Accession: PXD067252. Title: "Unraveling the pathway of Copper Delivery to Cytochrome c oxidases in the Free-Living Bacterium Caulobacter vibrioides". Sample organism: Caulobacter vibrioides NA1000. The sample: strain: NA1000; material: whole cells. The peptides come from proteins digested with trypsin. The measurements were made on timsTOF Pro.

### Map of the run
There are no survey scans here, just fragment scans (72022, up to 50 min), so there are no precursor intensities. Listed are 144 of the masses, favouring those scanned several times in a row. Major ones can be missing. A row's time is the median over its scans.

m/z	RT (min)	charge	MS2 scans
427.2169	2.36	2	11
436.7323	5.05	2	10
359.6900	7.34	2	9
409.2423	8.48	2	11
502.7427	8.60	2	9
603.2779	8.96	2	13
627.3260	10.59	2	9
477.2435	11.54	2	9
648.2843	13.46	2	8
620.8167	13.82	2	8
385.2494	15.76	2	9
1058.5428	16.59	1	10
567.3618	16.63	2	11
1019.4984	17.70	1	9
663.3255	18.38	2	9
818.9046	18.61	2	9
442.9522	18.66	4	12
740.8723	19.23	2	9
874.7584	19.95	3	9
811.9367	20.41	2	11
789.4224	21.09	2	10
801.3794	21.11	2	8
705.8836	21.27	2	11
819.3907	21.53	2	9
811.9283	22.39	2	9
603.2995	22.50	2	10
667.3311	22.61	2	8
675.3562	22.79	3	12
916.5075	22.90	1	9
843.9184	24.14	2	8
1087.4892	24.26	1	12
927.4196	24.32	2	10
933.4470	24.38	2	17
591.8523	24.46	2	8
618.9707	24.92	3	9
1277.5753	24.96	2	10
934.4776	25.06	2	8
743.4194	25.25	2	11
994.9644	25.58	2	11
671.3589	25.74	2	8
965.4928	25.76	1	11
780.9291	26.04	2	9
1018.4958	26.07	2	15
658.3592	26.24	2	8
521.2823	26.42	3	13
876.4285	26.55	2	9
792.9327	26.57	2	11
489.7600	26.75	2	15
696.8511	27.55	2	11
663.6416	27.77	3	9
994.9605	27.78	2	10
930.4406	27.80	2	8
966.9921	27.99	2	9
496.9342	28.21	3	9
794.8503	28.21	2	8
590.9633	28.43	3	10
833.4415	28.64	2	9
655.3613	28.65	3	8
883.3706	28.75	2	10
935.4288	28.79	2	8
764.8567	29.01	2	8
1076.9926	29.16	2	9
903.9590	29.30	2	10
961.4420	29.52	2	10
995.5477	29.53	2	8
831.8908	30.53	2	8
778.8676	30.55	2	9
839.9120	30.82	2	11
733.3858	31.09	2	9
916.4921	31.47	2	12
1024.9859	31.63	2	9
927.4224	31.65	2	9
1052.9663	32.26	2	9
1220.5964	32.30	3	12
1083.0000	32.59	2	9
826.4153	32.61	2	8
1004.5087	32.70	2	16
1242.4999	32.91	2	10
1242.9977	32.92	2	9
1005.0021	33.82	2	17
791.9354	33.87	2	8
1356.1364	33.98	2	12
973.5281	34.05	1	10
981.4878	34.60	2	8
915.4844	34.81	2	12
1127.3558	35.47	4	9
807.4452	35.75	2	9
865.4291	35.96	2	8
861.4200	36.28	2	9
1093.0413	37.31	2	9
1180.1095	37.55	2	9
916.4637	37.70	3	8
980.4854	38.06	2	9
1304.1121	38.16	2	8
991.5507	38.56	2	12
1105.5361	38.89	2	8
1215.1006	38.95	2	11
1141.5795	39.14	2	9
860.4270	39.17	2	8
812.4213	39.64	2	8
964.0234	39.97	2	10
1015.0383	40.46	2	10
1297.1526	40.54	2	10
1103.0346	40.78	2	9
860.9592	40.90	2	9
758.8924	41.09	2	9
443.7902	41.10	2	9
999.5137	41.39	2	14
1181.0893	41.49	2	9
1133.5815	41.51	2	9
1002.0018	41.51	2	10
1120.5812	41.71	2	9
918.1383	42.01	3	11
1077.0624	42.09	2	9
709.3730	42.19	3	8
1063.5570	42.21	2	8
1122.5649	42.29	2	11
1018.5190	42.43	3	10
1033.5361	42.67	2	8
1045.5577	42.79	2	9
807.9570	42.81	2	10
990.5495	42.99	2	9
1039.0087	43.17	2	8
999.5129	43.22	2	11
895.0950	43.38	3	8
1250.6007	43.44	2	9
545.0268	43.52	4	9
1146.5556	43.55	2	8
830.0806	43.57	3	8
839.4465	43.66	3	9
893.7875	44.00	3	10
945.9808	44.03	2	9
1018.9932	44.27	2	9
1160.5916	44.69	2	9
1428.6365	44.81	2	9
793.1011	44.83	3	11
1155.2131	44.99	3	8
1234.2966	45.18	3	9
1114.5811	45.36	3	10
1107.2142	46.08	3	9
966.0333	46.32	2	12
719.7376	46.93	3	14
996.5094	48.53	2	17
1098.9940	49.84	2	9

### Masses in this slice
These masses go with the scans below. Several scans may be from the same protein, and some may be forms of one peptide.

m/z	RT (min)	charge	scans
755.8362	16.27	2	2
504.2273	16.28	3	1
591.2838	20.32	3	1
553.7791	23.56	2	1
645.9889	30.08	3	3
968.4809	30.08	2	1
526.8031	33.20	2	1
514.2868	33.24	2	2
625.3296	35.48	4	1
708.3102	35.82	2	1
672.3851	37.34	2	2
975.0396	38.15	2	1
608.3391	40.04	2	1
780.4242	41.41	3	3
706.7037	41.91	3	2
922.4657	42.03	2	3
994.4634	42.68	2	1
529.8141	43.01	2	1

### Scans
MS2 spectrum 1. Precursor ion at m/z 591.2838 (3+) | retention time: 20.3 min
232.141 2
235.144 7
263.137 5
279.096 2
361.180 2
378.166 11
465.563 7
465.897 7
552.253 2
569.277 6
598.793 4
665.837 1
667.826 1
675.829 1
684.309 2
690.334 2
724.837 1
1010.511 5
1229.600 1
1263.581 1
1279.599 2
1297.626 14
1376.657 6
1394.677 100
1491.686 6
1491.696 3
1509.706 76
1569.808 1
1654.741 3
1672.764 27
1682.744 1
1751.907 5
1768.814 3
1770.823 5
Best hit: VYDPTGEGIRDAHEGR (secure, 99%)
Protein: Poly(A) polymerase/tRNA-nucleotidyltransferase (CCNA_00413, A0A0H3C6S6)
Matched peaks: 232.141 y2 | 361.180 y3 | 569.277 y5 | 684.309 y6 | 1010.511 y9 | 598.793 y11 2+ | 1297.626 y12 | 1394.677 y13 | 465.563 y13 3+ | 1509.706 y14 | 1672.764 y15 | 263.137 b2 | 378.166 b3 | 552.253 y5-NH3 | 1376.657 y13-H2O | 1491.696 y14-H2O | 1654.741 y15-H2O | 235.144 a2 | 279.096 int YD | 465.897 y13 3+ 13C

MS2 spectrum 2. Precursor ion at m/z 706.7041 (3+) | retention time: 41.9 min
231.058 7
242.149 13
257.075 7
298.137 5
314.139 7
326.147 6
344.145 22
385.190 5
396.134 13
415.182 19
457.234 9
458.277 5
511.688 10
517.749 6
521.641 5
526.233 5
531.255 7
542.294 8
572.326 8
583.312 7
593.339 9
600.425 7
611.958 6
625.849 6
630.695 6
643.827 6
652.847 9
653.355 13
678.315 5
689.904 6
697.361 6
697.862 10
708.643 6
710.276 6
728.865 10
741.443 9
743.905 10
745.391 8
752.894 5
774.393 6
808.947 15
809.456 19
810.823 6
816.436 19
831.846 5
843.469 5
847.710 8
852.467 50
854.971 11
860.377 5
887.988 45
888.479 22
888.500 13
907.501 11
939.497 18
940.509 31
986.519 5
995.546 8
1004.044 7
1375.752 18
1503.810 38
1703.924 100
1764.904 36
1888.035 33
Best hit: DDLASLQALRPLNAYGWSK (secure, 99%)
Protein: ADP-L-glycero-D-manno-heptose-6-epimerase (hldD, A0A0H3C831)
Matched peaks: 1375.752 y12 | 1503.810 y13 | 808.947 y14 2+ | 1703.924 y15 | 852.467 y15 2+ | 887.988 y16 2+ | 1888.035 y17 | 231.058 b2 | 344.145 b3 | 415.182 b4 | 542.294 b10 2+ | 743.905 y13-NH3 2+ | 843.469 y15-H2O 2+ | 242.149 int LQ

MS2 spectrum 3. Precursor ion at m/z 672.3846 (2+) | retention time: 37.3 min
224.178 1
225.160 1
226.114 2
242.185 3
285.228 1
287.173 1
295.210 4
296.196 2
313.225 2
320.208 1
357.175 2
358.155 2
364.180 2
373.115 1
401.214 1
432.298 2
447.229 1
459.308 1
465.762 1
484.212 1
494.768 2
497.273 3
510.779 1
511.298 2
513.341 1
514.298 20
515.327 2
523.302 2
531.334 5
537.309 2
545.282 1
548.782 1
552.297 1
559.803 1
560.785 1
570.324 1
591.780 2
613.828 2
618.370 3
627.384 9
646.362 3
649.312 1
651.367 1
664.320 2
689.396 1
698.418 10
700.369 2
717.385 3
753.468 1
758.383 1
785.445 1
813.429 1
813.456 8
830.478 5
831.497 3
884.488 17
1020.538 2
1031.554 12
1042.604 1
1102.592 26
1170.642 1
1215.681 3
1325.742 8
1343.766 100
Best hit: KLAFADAIPLER (secure, 99%)
Protein: 4-deoxy-L-threo-5-hexosulose-uronate ketol-isomerase (kduI, B8H5V5)
Matched peaks: 514.298 y4 | 627.384 y5 | 698.418 y6 | 813.456 y7 | 884.488 y8 | 1031.554 y9 | 1102.592 y10 | 1215.681 y11 | 242.185 b2 | 313.225 b3 | 531.334 b5 | 646.362 b6 | 717.385 b7 | 830.478 b8 | 497.273 y4-NH3 | 224.178 b2-H2O | 225.160 b2-NH3 | 295.210 b3-H2O | 296.196 b3-NH3 | 700.369 b7-NH3 | 285.228 a3 | 689.396 a7 | 1343.766 precursor

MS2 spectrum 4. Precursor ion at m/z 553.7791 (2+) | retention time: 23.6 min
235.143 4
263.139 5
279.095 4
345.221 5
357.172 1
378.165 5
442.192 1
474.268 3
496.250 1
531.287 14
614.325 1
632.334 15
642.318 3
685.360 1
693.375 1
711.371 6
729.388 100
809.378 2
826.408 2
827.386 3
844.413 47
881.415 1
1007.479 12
Compared with scan 1, this peptide measures about 665.29 Da lighter. Recurring here: scan 1's b2 and b3. Shifted by that mass: scan 1's y9 to 345.221 (y3 here), y12 to 632.334 (y6 here), y13 to 729.388 (y7 here), y14 to 844.413 (y8 here), y15 to 1007.479 (y9 here).
Best hit: VYDPTGEGIR (secure, 99%)
Protein: Poly(A) polymerase/tRNA-nucleotidyltransferase (CCNA_00413, A0A0H3C6S6)
Matched peaks: 345.221 y3 | 474.268 y4 | 531.287 y5 | 632.334 y6 | 729.388 y7 | 844.413 y8 | 1007.479 y9 | 263.139 b2 | 378.165 b3 | 614.325 y6-H2O | 711.371 y7-H2O | 826.408 y8-H2O | 827.386 y8-NH3 | 235.143 a2 | 279.095 int YD | 442.192 int PTGEG

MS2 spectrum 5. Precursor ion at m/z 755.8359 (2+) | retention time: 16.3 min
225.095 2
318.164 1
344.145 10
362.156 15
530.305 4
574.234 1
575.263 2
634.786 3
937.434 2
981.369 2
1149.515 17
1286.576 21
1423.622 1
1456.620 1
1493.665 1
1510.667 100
Best hit: SHHPDYEDGGQLR (probable, 90%)
Protein: ADP-L-glycero-D-manno-heptose-6-epimerase (hldD, A0A0H3C831)
Matched peaks: 530.305 y5 | 937.434 y8 | 1149.515 y10 | 575.263 y10 2+ | 1286.576 y11 | 1423.622 y12 | 225.095 b2 | 362.156 b3 | 574.234 b5 | 981.369 b8 | 634.786 y11-H2O 2+ | 344.145 b3-H2O | 1510.667 precursor

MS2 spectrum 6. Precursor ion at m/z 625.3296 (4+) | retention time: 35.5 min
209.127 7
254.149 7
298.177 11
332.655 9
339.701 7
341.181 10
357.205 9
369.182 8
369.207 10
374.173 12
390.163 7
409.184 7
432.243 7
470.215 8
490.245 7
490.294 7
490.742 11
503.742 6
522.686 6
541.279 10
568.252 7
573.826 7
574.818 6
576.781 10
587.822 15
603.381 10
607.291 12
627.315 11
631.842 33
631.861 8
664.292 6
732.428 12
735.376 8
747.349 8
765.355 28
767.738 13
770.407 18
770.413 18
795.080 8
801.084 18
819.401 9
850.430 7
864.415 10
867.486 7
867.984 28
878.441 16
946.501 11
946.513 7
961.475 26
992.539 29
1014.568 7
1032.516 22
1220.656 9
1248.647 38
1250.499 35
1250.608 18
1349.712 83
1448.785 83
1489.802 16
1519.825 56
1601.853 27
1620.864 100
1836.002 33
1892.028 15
Best hit: PTGVDHGTITAVSGGRPYEITTLR (secure, 99%)
Protein: Poly(A) polymerase/tRNA-nucleotidyltransferase (CCNA_00413, A0A0H3C6S6)
Matched peaks: 490.294 y4 | 603.381 y5 | 732.428 y6 | 992.539 y8 | 574.818 y9 2+ | 631.842 y11 2+ | 1349.712 y12 | 1448.785 y13 | 1519.825 y14 | 1620.864 y15 | 867.486 y16 2+ | 1892.028 y18 | 946.513 y18 2+ | 801.084 y23 3+ | 607.291 b6 | 664.292 b7 | 332.655 b7 2+ | 765.355 b8 | 878.441 b9 | 490.245 b10 2+ | 747.349 b8-H2O | 374.173 b8-H2O 2+ | 961.475 b10-H2O | 1032.516 b11-H2O | 390.163 int PYE | 409.184 int GVDH

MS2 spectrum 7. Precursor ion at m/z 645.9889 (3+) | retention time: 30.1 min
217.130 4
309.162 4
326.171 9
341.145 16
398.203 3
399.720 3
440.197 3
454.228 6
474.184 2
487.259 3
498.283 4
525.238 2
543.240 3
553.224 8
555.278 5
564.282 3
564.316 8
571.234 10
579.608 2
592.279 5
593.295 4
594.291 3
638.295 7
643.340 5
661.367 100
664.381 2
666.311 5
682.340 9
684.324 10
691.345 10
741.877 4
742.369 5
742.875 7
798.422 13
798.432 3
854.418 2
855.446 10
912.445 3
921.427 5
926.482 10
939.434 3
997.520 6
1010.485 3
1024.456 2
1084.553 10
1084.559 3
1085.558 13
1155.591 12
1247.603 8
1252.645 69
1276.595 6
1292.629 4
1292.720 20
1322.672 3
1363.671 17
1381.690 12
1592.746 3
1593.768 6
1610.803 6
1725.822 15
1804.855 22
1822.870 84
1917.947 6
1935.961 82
Best hit: LPDQTEPASAAGHPFLER (secure, 99%)
Protein: 4-deoxy-L-threo-5-hexosulose-uronate ketol-isomerase (kduI, B8H5V5)
Matched peaks: 564.316 y4 | 661.367 y5 | 798.422 y6 | 399.720 y6 2+ | 855.446 y7 | 926.482 y8 | 997.520 y9 | 1084.553 y10 | 1155.591 y11 | 1252.645 y12 | 1381.690 y13 | 691.345 y13 2+ | 741.877 y14 2+ | 1610.803 y15 | 1725.822 y16 | 1822.870 y17 | 326.171 b3 | 454.228 b4 | 555.278 b5 | 684.324 b6 | 939.434 b9 | 1010.485 b10 | 638.295 b13 2+ | 1363.671 y13-H2O | 682.340 y13-H2O 2+ | 1593.768 y15-NH3 | 854.418 y16-H2O 2+ | 1804.855 y17-H2O | 666.311 b6-H2O | 921.427 b9-H2O | 1935.961 precursor | 341.145 int PDQ | 398.203 int PASAA | 474.184 int DQTE | 571.234 int PDQTE | 1085.558 y10 13C

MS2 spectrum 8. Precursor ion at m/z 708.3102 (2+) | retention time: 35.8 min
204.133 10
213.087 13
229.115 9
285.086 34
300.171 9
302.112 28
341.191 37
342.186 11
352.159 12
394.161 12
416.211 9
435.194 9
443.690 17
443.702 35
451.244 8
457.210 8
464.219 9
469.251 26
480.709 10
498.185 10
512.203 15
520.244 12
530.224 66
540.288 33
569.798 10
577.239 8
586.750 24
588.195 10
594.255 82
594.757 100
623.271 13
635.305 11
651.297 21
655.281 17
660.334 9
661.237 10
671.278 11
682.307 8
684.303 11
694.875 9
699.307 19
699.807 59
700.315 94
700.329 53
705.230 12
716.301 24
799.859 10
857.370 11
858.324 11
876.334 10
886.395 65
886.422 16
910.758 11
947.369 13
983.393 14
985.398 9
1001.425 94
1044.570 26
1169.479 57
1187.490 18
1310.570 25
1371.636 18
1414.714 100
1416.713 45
Best hit: DLWDWC[+57.0215]AQHGK (secure, 99%)
Protein: ADP-L-glycero-D-manno-heptose-6-epimerase (hldD, A0A0H3C831)
Matched peaks: 204.133 y2 | 341.191 y3 | 469.251 y4 | 540.288 y5 | 700.315 y6 | 886.395 y7 | 443.702 y7 2+ | 1001.425 y8 | 1187.490 y9 | 594.255 y9 2+ | 229.115 b2 | 530.224 b4 | 716.301 b5 | 876.334 b6 | 947.369 b7 | 435.194 y7-NH3 2+ | 1169.479 y9-H2O | 858.324 b6-H2O | 699.307 precursor-H2O 2+ | 300.171 int LW | 302.112 int WD | 594.757 y9 2+ 13C

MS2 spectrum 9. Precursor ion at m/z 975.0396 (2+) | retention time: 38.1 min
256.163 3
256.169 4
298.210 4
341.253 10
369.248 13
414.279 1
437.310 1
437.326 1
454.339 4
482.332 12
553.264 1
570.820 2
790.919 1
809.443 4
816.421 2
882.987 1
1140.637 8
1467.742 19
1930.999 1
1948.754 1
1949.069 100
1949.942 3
Best hit: LAALIPDDPKVAEQLAER (probable, 90%)
Protein: Poly(A) polymerase/tRNA-nucleotidyltransferase (CCNA_00413, A0A0H3C6S6)
Matched peaks: 816.421 y7 | 1140.637 y10 | 570.820 y10 2+ | 1467.742 y13 | 790.919 y14 2+ | 882.987 y16 2+ | 256.163 b3 | 369.248 b4 | 482.332 b5 | 809.443 b8 | 341.253 a4 | 454.339 a5 | 1949.069 precursor | 298.210 int ALI | 553.264 int PDDPK

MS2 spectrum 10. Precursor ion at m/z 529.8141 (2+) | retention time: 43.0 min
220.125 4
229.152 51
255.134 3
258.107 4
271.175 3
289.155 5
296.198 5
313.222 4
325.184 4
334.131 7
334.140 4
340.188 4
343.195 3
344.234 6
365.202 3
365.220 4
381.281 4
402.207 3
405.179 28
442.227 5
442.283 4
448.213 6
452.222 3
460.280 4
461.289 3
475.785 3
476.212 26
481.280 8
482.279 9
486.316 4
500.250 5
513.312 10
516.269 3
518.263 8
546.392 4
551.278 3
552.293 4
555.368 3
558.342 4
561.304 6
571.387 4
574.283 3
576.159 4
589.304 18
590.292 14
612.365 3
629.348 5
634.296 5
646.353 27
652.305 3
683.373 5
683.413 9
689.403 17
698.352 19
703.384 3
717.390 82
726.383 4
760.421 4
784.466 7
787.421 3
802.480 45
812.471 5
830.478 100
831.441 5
Best hit: KLAFADAIPL (uncertain, 50%)
Protein: 4-deoxy-L-threo-5-hexosulose-uronate ketol-isomerase (kduI, B8H5V5), if the peptide is right
Matched peaks: 229.152 y2 | 313.222 b3 | 646.353 b6 | 717.390 b7 | 830.478 b8 | 296.198 b3-NH3 | 442.283 b4-H2O | 513.312 b5-H2O | 802.480 a8 | 258.107 int ADA | 334.140 int FAD

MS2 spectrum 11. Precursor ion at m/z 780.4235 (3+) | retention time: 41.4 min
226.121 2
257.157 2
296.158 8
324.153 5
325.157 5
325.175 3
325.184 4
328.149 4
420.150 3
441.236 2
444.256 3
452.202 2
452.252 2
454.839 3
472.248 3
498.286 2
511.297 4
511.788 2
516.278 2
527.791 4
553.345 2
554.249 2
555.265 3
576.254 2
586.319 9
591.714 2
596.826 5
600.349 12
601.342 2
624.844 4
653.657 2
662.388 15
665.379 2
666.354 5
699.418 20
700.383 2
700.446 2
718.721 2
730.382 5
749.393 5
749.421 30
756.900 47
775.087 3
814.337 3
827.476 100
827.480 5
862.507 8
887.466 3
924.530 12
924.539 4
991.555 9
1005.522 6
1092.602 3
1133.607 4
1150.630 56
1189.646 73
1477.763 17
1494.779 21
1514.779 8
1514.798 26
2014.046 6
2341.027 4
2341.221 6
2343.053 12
Best hit: KPGAVFVQPPEPTEISPFSALK (secure, 99%)
Protein: DNA-binding protein (CCNA_01430, A0A0H3C6I2)
Matched peaks: 662.388 y6 | 749.421 y7 | 862.507 y8 | 991.555 y9 | 1092.602 y10 | 1189.646 y11 | 756.900 y14 2+ | 600.349 b6 | 699.418 b7 | 827.476 b8 | 924.530 b9 | 511.297 b10 2+ | 1150.630 b11 | 1477.763 b14 | 586.319 y11-H2O 2+ | 1494.779 y14-H2O | 1133.607 b11-NH3 | 666.354 b13-NH3 2+ | 730.382 b14-H2O 2+ | 324.153 int PPE | 328.149 int EPT | 441.236 int PTEI | 554.249 int PEPTE

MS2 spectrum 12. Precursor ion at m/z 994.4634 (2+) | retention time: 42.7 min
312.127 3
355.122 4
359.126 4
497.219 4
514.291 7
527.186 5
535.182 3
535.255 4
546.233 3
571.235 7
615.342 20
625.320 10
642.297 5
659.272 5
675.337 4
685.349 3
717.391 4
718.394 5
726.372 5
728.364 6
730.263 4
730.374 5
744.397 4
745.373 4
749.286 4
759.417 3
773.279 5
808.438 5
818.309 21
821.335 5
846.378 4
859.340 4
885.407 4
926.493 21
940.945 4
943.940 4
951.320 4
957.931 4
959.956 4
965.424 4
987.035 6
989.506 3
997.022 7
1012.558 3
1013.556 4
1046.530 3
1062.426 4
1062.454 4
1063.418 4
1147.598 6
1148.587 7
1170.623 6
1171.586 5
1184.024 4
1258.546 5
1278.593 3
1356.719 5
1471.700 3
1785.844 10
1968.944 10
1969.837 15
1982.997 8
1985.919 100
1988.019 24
Best hit: AMAGWDDAPFPVDTPELR (probable, 90%)
Protein: Lipopolysaccharide biosynthesis protein (CCNA_00667, A0A0H3C6B7)
Matched peaks: 514.291 y4 | 615.342 y5 | 730.374 y6 | 926.493 y8 | 1170.623 y10 | 1471.700 y13 | 1785.844 y16 | 818.309 b8 | 1062.426 b10 | 1258.546 b12

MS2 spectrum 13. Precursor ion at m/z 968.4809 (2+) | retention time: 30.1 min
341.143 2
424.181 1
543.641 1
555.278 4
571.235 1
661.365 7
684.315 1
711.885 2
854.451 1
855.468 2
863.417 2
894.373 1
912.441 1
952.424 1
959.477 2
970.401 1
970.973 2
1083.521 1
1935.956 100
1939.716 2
Same neutral mass as scan 7, at another charge and at about the same time. Recurring here: scan 7's b5, b6 and y5.
Best hit: LPDQTEPASAAGHPFLER (uncertain, 60%)
Protein: 4-deoxy-L-threo-5-hexosulose-uronate ketol-isomerase (kduI, B8H5V5), if the peptide is right
Matched peaks: 661.365 y5 | 863.417 y16 2+ | 555.278 b5 | 684.315 b6 | 959.477 precursor-H2O 2+ | 1935.956 precursor

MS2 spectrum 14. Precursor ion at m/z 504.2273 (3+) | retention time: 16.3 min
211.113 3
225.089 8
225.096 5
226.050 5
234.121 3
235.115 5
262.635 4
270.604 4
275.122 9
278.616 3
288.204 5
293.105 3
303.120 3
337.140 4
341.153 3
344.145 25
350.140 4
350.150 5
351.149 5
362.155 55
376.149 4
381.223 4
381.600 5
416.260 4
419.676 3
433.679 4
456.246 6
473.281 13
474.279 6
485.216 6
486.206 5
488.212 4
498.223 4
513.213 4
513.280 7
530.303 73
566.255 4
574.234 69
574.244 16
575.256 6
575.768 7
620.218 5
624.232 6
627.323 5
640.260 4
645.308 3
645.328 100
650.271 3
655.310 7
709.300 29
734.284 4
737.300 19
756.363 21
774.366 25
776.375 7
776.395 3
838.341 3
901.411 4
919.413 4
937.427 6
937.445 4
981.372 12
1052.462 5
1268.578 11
Same neutral mass as scan 5, in a different charge state and at about the same time. The peaks in common include that scan's b2, b3, b5, b8, y5, y8 and y10 2+.
Best hit: SHHPDYEDGGQLR (secure, 99%)
Protein: ADP-L-glycero-D-manno-heptose-6-epimerase (hldD, A0A0H3C831)
Matched peaks: 288.204 y2 | 416.260 y3 | 473.281 y4 | 530.303 y5 | 645.328 y6 | 774.366 y7 | 937.445 y8 | 1052.462 y9 | 575.256 y10 2+ | 225.096 b2 | 362.155 b3 | 574.234 b5 | 737.300 b6 | 433.679 b7 2+ | 981.372 b8 | 513.280 y5-NH3 | 627.323 y6-H2O | 756.363 y7-H2O | 919.413 y8-H2O | 566.255 y10-H2O 2+ | 1268.578 y11-H2O | 344.145 b3-H2O | 278.616 b5-H2O 2+ | 709.300 a6 | 498.223 precursor-H2O 3+ | 275.122 int HH | 376.149 int PDY | 620.218 int PDYED

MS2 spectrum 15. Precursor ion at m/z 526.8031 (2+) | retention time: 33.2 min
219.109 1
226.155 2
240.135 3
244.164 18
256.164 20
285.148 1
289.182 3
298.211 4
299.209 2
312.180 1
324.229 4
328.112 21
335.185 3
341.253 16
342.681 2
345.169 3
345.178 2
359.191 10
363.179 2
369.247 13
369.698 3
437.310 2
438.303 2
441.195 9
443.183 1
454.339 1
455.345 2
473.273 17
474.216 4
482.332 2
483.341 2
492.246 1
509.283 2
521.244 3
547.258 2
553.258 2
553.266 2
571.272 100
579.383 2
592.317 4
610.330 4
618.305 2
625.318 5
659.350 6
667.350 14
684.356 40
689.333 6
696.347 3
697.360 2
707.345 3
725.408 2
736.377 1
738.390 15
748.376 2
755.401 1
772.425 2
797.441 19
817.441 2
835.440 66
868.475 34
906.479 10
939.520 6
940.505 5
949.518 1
Relative to scan 9, the neutral mass is about 896.47 Da lighter. Recurring here: that scan's b3, b4 and b5. Moved by the same mass, divided by the ion's charge: scan 9's y10 to 244.164 (y2 here), y13 to 571.272 (y5 here), y14 2+ to 342.681 (y6 2+ here).
Best hit: LAALIPDDPK (secure, 99%)
Protein: Poly(A) polymerase/tRNA-nucleotidyltransferase (CCNA_00413, A0A0H3C6S6)
Matched peaks: 244.164 y2 | 359.191 y3 | 474.216 y4 | 571.272 y5 | 684.356 y6 | 342.681 y6 2+ | 797.441 y7 | 868.475 y8 | 939.520 y9 | 256.164 b3 | 369.247 b4 | 482.332 b5 | 579.383 b6 | 906.479 b9 | 226.155 y2-H2O | 553.258 y5-H2O | 341.253 a4 | 454.339 a5 | 298.211 int ALI | 324.229 int LIP | 328.112 int PDD | 441.195 int IPDD

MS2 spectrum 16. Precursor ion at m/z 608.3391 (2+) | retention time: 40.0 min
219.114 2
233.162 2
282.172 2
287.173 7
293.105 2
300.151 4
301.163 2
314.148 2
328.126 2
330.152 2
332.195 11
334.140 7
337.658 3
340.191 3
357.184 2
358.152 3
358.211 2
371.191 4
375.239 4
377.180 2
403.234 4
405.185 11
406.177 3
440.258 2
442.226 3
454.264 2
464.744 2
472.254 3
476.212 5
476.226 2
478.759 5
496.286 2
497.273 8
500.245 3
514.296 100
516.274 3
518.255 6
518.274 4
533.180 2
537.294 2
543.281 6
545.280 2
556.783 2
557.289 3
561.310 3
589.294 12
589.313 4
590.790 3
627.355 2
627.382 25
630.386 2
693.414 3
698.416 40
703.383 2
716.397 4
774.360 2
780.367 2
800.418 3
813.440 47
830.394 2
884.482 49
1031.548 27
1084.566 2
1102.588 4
Compared with scan 3, the neutral mass is about 128.09 Da lighter. The peaks in common include scan 3's y4, y5, y6, y7, y8, y9 and y10. Shifted by that mass: that scan's b5 to 403.234 (b4 here), b7 to 589.294 (b6 here).
Best hit: LAFADAIPLER (secure, 99%)
Protein: 4-deoxy-L-threo-5-hexosulose-uronate ketol-isomerase (kduI, B8H5V5)
Matched peaks: 514.296 y4 | 627.382 y5 | 698.416 y6 | 813.440 y7 | 884.482 y8 | 1031.548 y9 | 516.274 y9 2+ | 1102.588 y10 | 332.195 b3 | 403.234 b4 | 518.255 b5 | 589.294 b6 | 496.286 y4-H2O | 497.273 y4-NH3 | 1084.566 y10-H2O | 543.281 y10-NH3 2+ | 500.245 b5-H2O | 375.239 a4 | 219.114 int AF | 300.151 int DAI | 334.140 int FAD | 371.191 int ADAI

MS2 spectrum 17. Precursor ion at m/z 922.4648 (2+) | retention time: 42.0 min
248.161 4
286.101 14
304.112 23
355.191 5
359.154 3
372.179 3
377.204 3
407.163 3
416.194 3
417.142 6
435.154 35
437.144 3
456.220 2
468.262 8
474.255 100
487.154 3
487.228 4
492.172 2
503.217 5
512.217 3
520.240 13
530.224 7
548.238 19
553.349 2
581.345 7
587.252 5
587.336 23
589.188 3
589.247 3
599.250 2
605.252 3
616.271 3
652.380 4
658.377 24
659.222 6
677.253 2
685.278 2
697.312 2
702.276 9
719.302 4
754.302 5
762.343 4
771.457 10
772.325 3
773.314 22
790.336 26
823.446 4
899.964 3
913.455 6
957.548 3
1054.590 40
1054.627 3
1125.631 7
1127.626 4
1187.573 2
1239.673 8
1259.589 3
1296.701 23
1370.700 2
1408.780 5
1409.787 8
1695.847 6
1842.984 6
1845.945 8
Best hit: SSEMIGNAPWIALPETK (secure, 99%)
Protein: Poly(A) polymerase/tRNA-nucleotidyltransferase (CCNA_00413, A0A0H3C6S6)
Matched peaks: 248.161 y2 | 377.204 y3 | 474.255 y4 | 587.336 y5 | 658.377 y6 | 771.457 y7 | 957.548 y8 | 1054.590 y9 | 1125.631 y10 | 1239.673 y11 | 1296.701 y12 | 1409.787 y13 | 304.112 b3 | 435.154 b4 | 548.238 b5 | 605.252 b6 | 719.302 b7 | 790.336 b8 | 1370.700 b13 | 286.101 b3-H2O | 417.142 b4-H2O | 530.224 b5-H2O | 587.252 b6-H2O | 702.276 b7-NH3 | 772.325 b8-H2O | 773.314 b8-NH3 | 407.163 a4 | 520.240 a5 | 762.343 a8 | 913.455 precursor-H2O 2+ | 416.194 int MIGN | 468.262 int APWI | 581.345 int PWIAL

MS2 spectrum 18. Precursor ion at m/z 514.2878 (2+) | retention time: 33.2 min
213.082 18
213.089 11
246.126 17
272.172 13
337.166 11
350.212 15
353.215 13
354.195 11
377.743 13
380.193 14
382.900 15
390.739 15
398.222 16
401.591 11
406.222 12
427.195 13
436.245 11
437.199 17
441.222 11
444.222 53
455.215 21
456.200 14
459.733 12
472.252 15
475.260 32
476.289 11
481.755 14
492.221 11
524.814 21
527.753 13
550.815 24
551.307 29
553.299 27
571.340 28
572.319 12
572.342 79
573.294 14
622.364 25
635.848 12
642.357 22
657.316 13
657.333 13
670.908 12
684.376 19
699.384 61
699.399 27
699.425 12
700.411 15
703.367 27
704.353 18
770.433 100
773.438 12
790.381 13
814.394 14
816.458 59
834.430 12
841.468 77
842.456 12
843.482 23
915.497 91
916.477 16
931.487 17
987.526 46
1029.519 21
Best hit: SVAAQIWPR (secure, 99%)
Protein: ADP-L-glycero-D-manno-heptose-6-epimerase (hldD, A0A0H3C831)
Matched peaks: 272.172 y2 | 571.340 y4 | 699.399 y5 | 770.433 y6 | 841.468 y7 | 441.222 y3-NH3 | 553.299 b6-NH3

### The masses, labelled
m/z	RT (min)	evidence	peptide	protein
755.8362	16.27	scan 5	SHHPDYEDGGQLR	hldD
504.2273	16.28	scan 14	SHHPDYEDGGQLR	hldD
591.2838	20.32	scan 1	VYDPTGEGIRDAHEGR	Poly(A) polymerase/tRNA-nucleotidyltransferase (A0A0H3C6S6)
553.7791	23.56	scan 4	VYDPTGEGIR	Poly(A) polymerase/tRNA-nucleotidyltransferase (A0A0H3C6S6)
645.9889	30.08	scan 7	LPDQTEPASAAGHPFLER	kduI
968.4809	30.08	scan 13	LPDQTEPASAAGHPFLER (uncertain)	kduI, if the peptide is right
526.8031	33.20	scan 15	LAALIPDDPK	Poly(A) polymerase/tRNA-nucleotidyltransferase (A0A0H3C6S6)
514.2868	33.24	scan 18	SVAAQIWPR	hldD
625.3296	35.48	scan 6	PTGVDHGTITAVSGGRPYEITTLR	Poly(A) polymerase/tRNA-nucleotidyltransferase (A0A0H3C6S6)
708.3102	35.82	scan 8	DLWDWC[+57.0215]AQHGK	hldD
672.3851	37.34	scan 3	KLAFADAIPLER	kduI
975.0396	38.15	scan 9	LAALIPDDPKVAEQLAER	Poly(A) polymerase/tRNA-nucleotidyltransferase (A0A0H3C6S6)
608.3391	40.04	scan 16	LAFADAIPLER	kduI
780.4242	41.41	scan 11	KPGAVFVQPPEPTEISPFSALK	DNA-binding protein (A0A0H3C6I2)
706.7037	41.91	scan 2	DDLASLQALRPLNAYGWSK	hldD
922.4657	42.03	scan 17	SSEMIGNAPWIALPETK	Poly(A) polymerase/tRNA-nucleotidyltransferase (A0A0H3C6S6)
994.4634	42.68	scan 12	AMAGWDDAPFPVDTPELR	Lipopolysaccharide biosynthesis protein (A0A0H3C6B7)
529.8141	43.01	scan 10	KLAFADAIPL (only a guess)	kduI, if the peptide is right

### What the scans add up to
- Scans 1, 4, 6, 9, 15 and 17: 6 peptides of Poly(A) polymerase/tRNA-nucleotidyltransferase (CCNA_00413, A0A0H3C6S6). These scans cover residues 2-18, 76-99, 139-154 and 269-286 of its 417 residues.
- Scans 2, 5, 8, 14 and 18: 4 peptides of ADP-L-glycero-D-manno-heptose-6-epimerase (hldD, A0A0H3C831). These scans cover residues 103-113, 135-153, 194-202 and 214-226 of its 333 residues.
- Scans 3, 7 and 16: 3 peptides of 4-deoxy-L-threo-5-hexosulose-uronate ketol-isomerase (kduI, B8H5V5). These scans cover residues 60-77 and 142-153 of its 279 residues. Scans 10 and 13 may belong here too.